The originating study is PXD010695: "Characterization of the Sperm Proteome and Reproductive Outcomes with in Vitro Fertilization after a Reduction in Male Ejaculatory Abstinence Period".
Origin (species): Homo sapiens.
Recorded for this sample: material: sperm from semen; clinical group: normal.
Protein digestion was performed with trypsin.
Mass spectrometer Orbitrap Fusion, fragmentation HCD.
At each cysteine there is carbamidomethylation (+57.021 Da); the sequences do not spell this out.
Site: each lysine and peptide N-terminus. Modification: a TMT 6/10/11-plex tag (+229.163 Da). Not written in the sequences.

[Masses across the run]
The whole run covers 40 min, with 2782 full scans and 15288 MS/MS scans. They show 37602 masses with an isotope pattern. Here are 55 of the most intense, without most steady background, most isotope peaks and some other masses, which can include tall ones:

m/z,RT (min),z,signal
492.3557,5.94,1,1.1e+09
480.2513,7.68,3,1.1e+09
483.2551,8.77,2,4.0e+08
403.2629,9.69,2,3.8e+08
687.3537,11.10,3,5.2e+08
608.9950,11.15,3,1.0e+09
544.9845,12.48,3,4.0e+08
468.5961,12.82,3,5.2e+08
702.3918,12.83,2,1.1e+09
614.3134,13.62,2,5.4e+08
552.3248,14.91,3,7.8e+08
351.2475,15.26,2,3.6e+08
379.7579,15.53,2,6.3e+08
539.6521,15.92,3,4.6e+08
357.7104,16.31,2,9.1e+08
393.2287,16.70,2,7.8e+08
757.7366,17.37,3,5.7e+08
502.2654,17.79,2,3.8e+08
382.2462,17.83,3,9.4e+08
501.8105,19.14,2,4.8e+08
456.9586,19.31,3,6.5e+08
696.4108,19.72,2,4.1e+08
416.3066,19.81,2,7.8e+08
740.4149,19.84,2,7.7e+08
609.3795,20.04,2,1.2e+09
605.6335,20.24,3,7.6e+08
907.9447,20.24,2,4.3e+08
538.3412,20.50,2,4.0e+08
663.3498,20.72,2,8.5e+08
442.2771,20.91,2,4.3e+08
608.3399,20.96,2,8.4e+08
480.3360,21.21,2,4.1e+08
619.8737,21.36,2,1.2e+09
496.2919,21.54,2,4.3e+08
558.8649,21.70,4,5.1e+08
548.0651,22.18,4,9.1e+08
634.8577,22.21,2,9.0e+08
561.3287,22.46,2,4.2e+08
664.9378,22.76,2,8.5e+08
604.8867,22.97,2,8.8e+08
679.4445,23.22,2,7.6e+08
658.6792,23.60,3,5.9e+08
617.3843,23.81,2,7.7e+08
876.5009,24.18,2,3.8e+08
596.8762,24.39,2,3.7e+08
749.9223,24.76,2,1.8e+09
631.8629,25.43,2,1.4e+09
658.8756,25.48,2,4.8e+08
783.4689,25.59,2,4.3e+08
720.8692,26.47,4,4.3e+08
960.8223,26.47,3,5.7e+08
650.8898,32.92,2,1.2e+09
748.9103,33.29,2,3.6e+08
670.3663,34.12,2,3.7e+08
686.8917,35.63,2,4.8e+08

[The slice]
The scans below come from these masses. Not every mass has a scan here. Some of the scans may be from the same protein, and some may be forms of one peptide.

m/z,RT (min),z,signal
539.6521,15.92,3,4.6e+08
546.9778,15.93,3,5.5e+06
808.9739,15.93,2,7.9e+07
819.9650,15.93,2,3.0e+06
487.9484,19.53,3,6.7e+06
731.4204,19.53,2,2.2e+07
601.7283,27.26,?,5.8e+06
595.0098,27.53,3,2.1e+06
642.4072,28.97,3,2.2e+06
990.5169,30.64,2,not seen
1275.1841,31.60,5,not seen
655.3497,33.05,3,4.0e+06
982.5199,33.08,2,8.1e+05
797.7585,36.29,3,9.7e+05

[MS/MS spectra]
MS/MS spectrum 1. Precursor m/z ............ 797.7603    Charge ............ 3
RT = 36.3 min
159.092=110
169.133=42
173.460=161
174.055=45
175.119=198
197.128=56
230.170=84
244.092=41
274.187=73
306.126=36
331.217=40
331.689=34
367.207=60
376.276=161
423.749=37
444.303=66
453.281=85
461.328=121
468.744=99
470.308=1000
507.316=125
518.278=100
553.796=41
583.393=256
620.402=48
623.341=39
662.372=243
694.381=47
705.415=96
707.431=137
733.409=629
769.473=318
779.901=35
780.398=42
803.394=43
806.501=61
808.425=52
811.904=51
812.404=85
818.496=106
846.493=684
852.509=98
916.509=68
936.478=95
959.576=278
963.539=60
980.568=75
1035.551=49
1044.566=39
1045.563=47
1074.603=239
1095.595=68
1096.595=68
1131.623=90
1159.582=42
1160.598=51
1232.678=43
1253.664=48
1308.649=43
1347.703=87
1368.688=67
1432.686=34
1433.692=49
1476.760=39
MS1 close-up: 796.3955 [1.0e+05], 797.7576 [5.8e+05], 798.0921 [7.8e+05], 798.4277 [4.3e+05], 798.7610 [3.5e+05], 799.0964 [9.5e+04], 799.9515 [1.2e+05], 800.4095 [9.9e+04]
Putative IDs:
1. TLW(diox)AILDGTDQM(ox)WLPVVR | 0.90
From: Phosphoglycerate mutase 2 (PGAM2, P15259)
Peak identities: 470.308: y4, 846.493: b5, 733.409: b4, 769.473: y6, 959.576: b6, 583.393: y5, 662.372: b3, 1074.603: b7, 175.119: y1, 159.092: imm W, 818.496: a5, 852.509: y7-CH4SO, 705.415: a4, 1131.623: b8, 1347.703: b10, 453.281: y4-NH3, 230.170: cleaved tag, 980.568: y8-CH4SO, 274.187: y2, 1096.595: y9-CH4SO 13C, 1095.595: y9-CH4SO, 916.509: y7, 1368.688: y12-CH4SO, 444.303: b2, 197.128: internal PV, 1433.692: y12 13C, 1253.664: y11-CH4SO, 1045.563: y8 13C, 1232.678: b9, 169.133: internal PV-CO, 244.092: internal DQ, 331.217: b1, 1044.566: y8, 1432.686: y12

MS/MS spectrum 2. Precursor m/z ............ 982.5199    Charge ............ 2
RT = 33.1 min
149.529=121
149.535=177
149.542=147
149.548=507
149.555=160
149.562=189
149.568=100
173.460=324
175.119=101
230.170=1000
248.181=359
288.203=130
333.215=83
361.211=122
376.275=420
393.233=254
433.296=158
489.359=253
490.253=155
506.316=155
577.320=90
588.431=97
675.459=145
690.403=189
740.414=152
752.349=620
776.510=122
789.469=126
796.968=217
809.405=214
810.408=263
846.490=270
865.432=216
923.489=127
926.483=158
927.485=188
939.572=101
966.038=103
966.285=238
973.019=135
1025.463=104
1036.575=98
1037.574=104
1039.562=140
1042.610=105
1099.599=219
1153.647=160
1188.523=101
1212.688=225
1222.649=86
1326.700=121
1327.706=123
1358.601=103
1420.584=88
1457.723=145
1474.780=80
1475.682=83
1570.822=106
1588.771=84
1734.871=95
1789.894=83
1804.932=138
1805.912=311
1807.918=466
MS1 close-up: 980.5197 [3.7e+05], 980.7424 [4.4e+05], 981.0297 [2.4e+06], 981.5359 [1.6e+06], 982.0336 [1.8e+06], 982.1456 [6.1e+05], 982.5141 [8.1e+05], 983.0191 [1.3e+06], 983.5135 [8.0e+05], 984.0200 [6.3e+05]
Putative IDs:
1. MEFDICYTSVLK | 0.99
From: Phosphoglycerate mutase 2 (PGAM2, P15259)
Peak identities: 230.170: cleaved tag, 752.349: b4, 376.275: y1, 489.359: y2, 1212.688: y8, 1099.599: y7, 865.432: b5, 490.253: b2, 675.459: y4, 1327.706: y9, 776.510: y5, 361.211: b1, 1025.463: b6, 1358.601: b9-H2O, 939.572: y6, 1188.523: b7, 588.431: y3, 1588.771: b11, 333.215: a1, 1475.682: b10, 1474.780: y10

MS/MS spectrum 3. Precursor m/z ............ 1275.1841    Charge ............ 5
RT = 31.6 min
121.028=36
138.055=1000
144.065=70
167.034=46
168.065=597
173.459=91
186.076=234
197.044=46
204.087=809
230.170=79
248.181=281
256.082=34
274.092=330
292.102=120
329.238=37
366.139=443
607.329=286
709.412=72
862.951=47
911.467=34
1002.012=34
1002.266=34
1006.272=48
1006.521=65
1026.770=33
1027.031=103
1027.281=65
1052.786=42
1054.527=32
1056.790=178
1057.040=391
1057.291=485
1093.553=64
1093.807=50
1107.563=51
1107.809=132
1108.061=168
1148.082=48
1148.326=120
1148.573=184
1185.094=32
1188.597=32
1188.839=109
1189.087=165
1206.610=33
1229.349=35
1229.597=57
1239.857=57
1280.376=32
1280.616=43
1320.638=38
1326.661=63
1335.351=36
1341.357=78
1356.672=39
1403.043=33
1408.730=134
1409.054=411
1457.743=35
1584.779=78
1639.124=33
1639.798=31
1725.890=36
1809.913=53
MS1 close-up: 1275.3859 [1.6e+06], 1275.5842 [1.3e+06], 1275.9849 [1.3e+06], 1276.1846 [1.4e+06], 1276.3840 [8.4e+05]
Putative IDs: unknown

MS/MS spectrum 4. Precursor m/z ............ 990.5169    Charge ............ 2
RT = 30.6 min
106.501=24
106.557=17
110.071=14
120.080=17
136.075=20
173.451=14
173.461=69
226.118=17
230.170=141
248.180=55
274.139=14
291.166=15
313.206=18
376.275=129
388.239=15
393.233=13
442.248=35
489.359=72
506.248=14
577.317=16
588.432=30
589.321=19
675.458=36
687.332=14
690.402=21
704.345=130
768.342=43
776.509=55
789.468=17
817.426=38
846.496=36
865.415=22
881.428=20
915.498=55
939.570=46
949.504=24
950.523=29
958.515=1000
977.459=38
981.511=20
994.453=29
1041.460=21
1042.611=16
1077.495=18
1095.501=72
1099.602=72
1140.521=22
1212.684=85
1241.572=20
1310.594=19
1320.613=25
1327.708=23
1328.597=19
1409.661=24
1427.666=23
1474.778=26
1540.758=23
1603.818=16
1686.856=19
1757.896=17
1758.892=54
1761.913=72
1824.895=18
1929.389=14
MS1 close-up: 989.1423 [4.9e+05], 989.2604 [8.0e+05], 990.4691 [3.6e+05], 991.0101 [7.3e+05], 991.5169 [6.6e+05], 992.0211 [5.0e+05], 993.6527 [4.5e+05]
Against scan 2, the neutral mass is about 15.99 Da heavier. Recurring here: that scan's y3, y4, y5, y6, y7, y8, y9 and y10. Shifted by that mass: scan 2's b2 to 506.248, b4 to 768.342, b5 to 881.428, b6 to 1041.460.
Putative IDs:
1. M(ox)EFDICYTSVLK | 0.99
From: Phosphoglycerate mutase 2 (PGAM2, P15259)
Peak identities: 958.515: precursor-CH4SO²⁺, 230.170: cleaved tag, 704.345: b4-CH4SO, 376.275: y1, 1212.684: y8, 489.359: y2, 1099.602: y7, 776.509: y5, 939.570: y6, 768.342: b4, 817.426: b5-CH4SO, 977.459: b6-CH4SO, 675.458: y4, 442.248: b2-CH4SO, 588.432: y3, 1474.778: y10, 1327.708: y9, 1540.758: b11-CH4SO, 1427.666: b10-CH4SO, 1140.521: b7-CH4SO, 1041.460: b6, 136.075: imm Y, 981.511: precursor-H2O²⁺, 881.428: b5, 1241.572: b8-CH4SO, 1328.597: b9-CH4SO, 589.321: b3-CH4SO, 120.080: imm F, 1603.818: y11, 506.248: b2

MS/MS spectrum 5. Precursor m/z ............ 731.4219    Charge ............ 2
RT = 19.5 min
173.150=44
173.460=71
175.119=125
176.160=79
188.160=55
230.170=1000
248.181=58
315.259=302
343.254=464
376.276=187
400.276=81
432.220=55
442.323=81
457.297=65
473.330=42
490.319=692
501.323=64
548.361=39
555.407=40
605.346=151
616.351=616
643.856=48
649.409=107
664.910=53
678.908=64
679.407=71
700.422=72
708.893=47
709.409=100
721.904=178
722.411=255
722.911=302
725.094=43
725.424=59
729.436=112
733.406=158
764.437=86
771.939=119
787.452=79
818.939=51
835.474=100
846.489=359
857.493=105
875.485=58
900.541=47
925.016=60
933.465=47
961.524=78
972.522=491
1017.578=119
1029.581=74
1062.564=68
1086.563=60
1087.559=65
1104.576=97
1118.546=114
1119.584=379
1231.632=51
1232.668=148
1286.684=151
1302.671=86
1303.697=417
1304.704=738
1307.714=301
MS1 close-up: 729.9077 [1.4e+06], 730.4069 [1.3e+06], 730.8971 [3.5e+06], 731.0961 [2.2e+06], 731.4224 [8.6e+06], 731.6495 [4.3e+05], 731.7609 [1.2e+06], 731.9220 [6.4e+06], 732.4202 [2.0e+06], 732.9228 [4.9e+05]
Putative IDs:
1. IGTDIQDNK | 0.99
From: Farnesyl pyrophosphate synthase (FDPS, P14324)
Peak identities: 230.170: cleaved tag, 490.319: y2, 616.351: b4, 972.522: b7, 343.254: b1, 1119.584: y8, 846.489: y5, 315.259: a1, 722.911: precursor-NH3²⁺, 722.411: precursor-H2O²⁺, 376.276: y1, 733.406: y4, 605.346: y3, 729.436: b5, 857.493: b6, 400.276: b2, 961.524: y6, 1062.564: y7, 1087.559: b8 13C, 501.323: b3, 1086.563: b8, 473.330: a3

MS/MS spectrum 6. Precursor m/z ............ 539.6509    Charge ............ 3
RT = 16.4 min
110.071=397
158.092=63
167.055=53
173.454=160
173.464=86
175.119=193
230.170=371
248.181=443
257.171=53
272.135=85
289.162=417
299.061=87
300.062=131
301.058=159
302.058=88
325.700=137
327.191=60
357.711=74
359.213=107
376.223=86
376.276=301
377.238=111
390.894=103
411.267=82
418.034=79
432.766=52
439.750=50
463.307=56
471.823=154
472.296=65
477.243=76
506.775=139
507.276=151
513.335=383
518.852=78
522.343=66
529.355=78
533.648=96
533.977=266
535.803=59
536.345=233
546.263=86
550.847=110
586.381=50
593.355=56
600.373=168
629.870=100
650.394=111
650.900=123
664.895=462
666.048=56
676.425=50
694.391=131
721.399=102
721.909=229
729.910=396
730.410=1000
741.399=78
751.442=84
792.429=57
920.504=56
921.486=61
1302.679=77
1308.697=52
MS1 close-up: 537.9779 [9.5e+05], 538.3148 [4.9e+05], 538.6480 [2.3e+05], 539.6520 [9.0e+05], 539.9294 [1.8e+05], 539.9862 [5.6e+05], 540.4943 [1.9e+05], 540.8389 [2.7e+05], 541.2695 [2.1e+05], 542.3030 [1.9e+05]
Putative IDs:
1. EILKEQENR | 0.99
From: Parkinson disease protein 7 (PARK7, Q99497)
Peak identities: 664.895: b7²⁺, 289.162: y2, 230.170: cleaved tag, 533.977: precursor-NH3³⁺, 536.345: b5²⁺, 721.909: b8²⁺, 175.119: y1, 600.373: b6²⁺, 471.823: b4²⁺, 359.213: b1, 629.870: y8²⁺, 533.648: precursor-H2O³⁺, 546.263: y4, 272.135: y2-NH3, 472.296: b2, 158.092: y1-NH3, 463.307: b4-NH3²⁺

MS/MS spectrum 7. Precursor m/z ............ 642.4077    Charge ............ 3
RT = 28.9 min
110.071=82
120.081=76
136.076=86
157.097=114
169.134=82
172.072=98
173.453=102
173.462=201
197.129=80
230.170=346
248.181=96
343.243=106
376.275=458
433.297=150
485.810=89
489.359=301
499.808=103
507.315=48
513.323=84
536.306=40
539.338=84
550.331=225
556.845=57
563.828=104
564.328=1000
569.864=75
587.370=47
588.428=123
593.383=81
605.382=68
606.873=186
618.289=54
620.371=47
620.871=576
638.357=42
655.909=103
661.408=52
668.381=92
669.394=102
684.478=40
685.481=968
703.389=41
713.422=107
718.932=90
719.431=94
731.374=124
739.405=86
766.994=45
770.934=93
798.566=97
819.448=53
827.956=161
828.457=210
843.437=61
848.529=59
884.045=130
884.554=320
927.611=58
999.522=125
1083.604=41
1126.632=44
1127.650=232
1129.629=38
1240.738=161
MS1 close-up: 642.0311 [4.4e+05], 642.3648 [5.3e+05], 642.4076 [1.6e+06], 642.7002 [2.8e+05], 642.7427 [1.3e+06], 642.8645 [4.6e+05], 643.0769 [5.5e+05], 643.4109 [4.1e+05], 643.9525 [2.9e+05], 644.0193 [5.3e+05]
Putative IDs:
1. YKTFEIPVIK | 0.99
From: Antiviral innate immune response receptor RIG-I (RIGI, O95786)
Peak identities: 564.328: b5²⁺, 685.481: y4, 620.871: b6²⁺, 376.275: y1, 230.170: cleaved tag, 489.359: y2, 1127.650: b5, 1240.738: b6, 588.428: y3, 343.243: y4²⁺, 499.808: b4²⁺, 669.394: b7²⁺, 798.566: y5, 719.431: b8²⁺ 13C, 718.932: b8²⁺, 136.076: imm Y, 169.134: internal PV-CO, 197.129: internal PV, 120.081: imm F, 927.611: y6, 766.994: y9²⁺

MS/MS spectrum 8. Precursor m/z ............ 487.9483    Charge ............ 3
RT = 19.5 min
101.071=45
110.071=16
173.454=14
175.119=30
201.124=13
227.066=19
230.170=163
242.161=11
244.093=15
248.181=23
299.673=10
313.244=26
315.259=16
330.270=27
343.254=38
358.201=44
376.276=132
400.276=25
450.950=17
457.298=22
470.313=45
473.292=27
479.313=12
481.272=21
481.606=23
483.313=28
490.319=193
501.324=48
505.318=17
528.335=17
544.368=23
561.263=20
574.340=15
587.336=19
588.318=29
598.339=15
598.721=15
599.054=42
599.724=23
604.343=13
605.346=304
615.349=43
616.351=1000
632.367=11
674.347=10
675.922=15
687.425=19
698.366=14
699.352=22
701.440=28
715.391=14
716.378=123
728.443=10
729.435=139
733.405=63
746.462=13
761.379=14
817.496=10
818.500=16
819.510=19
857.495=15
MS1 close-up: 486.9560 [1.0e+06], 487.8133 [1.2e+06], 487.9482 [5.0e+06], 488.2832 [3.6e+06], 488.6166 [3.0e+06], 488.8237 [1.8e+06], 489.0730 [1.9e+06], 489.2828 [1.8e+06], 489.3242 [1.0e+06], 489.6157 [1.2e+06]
Same neutral mass as scan 5, in a different charge state and at about the same time. The peaks in common include scan 5's b3, b4, b5, b6, y1, y2, y3 and y4.
Putative IDs:
1. IGTDIQDNK | 0.99
From: Farnesyl pyrophosphate synthase (FDPS, P14324)
Peak identities: 616.351: b4, 605.346: y3, 490.319: y2, 230.170: cleaved tag, 729.435: b5, 376.276: y1, 716.378: y4-NH3, 733.405: y4, 501.324: b3, 101.071: imm Q, 358.201: y4-H2O²⁺, 343.254: b1, 588.318: y3-NH3, 701.440: a5, 483.313: b3-H2O, 473.292: y2-NH3, 400.276: b2, 587.336: y3-H2O, 315.259: a1, 244.093: internal QD, 598.339: b4-H2O, 857.495: b6, 715.391: y4-H2O

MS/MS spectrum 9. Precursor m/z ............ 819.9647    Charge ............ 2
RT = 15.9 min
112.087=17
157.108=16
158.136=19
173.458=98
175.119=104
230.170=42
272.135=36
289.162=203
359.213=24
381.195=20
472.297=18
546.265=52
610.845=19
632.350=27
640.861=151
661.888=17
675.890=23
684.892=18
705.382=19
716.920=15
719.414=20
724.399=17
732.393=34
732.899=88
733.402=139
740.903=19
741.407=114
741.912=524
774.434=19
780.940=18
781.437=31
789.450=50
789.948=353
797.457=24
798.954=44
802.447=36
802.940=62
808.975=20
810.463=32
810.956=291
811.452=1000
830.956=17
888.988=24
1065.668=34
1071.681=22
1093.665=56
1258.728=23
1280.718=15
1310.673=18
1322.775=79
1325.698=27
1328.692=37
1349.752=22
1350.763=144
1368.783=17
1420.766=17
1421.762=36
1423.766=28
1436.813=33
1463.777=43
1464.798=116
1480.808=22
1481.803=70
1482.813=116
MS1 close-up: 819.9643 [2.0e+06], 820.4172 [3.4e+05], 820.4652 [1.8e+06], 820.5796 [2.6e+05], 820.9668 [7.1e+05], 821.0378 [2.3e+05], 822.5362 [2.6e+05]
Relative to scan 6, the neutral mass is about 21.98 Da heavier. Recurring here: scan 6's b1, b2, y1, y2 and y4. Shifted by that mass, divided by the ion's charge: scan 6's b7²⁺ to 675.890, y8²⁺ to 640.861.
Putative IDs:
1. EILKEQENR plus a sodium ion in place of a proton (+21.982 Da), site not determined | 0.90
From: Parkinson disease protein 7 (PARK7, Q99497)
Peak identities: 811.452: precursor-NH3²⁺, 810.956: precursor-H2O²⁺, 289.162: y2, 640.861: y8²⁺, 1350.763: b7, 1464.798: b8, 175.119: y1, 1322.775: a7, 1093.665: b5, 546.265: y4, 230.170: cleaved tag, 272.135: y2-NH3, 1065.668: a5, 1436.813: a8, 632.350: y8-NH3²⁺, 359.213: b1, 675.890: b7²⁺, 472.297: b2, 112.087: imm R-NH3, 724.399: b8-NH3²⁺, 157.108: y1-H2O, 1280.718: y8

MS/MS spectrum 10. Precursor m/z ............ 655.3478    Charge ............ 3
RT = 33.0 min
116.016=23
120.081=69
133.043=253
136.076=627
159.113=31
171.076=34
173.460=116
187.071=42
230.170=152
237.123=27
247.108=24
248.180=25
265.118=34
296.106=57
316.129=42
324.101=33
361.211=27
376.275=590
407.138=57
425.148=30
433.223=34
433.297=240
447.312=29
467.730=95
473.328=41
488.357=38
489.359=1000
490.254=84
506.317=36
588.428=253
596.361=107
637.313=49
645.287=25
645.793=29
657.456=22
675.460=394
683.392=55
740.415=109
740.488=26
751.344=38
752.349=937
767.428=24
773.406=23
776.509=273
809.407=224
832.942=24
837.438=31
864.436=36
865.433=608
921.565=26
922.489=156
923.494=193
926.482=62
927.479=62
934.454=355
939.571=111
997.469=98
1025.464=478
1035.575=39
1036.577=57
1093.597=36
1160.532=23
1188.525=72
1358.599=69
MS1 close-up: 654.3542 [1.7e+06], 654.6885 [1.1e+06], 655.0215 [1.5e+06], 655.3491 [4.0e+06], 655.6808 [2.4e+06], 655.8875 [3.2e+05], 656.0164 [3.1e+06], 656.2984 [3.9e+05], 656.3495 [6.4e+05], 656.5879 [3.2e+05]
The same neutral mass as scan 2, at another charge and at about the same time. Recurring here: that scan's b6, b7, y1, y2, y3, y4, y5 and y6.
Putative IDs:
1. MEFDICYTSVLK | 0.99
From: Phosphoglycerate mutase 2 (PGAM2, P15259)
Peak identities: 489.359: y2, 752.349: b4, 136.076: imm Y, 865.433: b5, 376.275: y1, 1025.464: b6, 675.460: y4, 776.509: y5, 133.043: imm C(cam), 588.428: y3, 230.170: cleaved tag, 939.571: y6, 997.469: a6, 490.254: b2, 1188.525: b7, 120.081: imm F, 1358.599: b9-H2O, 296.106: internal CY-CO, 407.138: internal CYT-H2O, 265.118: internal YT, 324.101: internal CY, 837.438: a5, 425.148: internal CYT, 361.211: b1, 237.123: internal YT-CO, 921.565: y6-H2O, 247.108: internal YT-H2O, 1160.532: a7, 657.456: y4-H2O
Likely interfering peptide: YLMGDLLGEGSYGK/3 at m/z 654.36, with 433.297: y2, 506.317: b2, 596.361: y3, 683.392: y4, 740.415: y5, 809.407: b5, 922.489: b6, 926.482: y7, 1035.575: b7

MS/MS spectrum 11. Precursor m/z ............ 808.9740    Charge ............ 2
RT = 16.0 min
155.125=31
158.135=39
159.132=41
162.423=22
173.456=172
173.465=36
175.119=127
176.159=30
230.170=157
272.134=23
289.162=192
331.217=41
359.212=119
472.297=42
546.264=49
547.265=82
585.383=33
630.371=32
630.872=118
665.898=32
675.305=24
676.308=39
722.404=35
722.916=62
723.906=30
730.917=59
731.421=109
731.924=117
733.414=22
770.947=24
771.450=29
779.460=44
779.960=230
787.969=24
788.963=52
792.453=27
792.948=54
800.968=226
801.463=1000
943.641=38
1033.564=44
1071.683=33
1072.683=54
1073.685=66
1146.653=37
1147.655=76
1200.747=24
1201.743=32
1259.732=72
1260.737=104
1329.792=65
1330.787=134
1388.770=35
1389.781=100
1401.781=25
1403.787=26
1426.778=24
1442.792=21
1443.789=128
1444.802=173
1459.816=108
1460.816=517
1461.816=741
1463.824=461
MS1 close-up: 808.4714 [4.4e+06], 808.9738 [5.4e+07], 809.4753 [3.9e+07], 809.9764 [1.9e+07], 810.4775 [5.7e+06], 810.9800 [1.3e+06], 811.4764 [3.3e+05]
The same neutral mass as scan 6, at another charge and at about the same time. Recurring here: that scan's b1, b2, y1, y2 and y4.
Putative IDs:
1. EILKEQENR | 0.90
From: Parkinson disease protein 7 (PARK7, Q99497)
Peak identities: 289.162: y2, 230.170: cleaved tag, 175.119: y1, 359.212: b1, 546.264: y4, 472.297: b2, 331.217: a1, 585.383: b3, 1071.683: b5, 675.305: y5, 272.134: y2-NH3

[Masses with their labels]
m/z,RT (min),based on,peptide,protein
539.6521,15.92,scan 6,EILKEQENR,PARK7
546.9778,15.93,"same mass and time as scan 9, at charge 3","EILKEQENR and a sodium ion in place of a proton (+21.982 Da), position not fixed by the fragments",PARK7
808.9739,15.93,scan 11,EILKEQENR,PARK7
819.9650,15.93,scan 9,EILKEQENR + a sodium ion in place of a proton (+21.982 Da) (site open),PARK7
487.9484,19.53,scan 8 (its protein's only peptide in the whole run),IGTDIQDNK,FDPS (rests on one peptide)
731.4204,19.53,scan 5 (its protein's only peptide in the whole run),IGTDIQDNK,FDPS (rests on one peptide)
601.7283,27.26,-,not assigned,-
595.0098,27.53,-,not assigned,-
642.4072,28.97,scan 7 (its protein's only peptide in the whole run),YKTFEIPVIK,RIGI (rests on one peptide)
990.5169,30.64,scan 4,M(ox)EFDICYTSVLK,PGAM2
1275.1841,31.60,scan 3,not assigned,-
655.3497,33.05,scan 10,MEFDICYTSVLK,PGAM2
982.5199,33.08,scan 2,MEFDICYTSVLK,PGAM2
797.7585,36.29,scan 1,TLW(diox)AILDGTDQM(ox)WLPVVR,PGAM2

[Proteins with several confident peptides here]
- Scans 1, 2, 4 and 10: 2 peptides of Phosphoglycerate mutase 2 (PGAM2, P15259). These scans cover residues 50-61 and 66-83 of its 253 residues.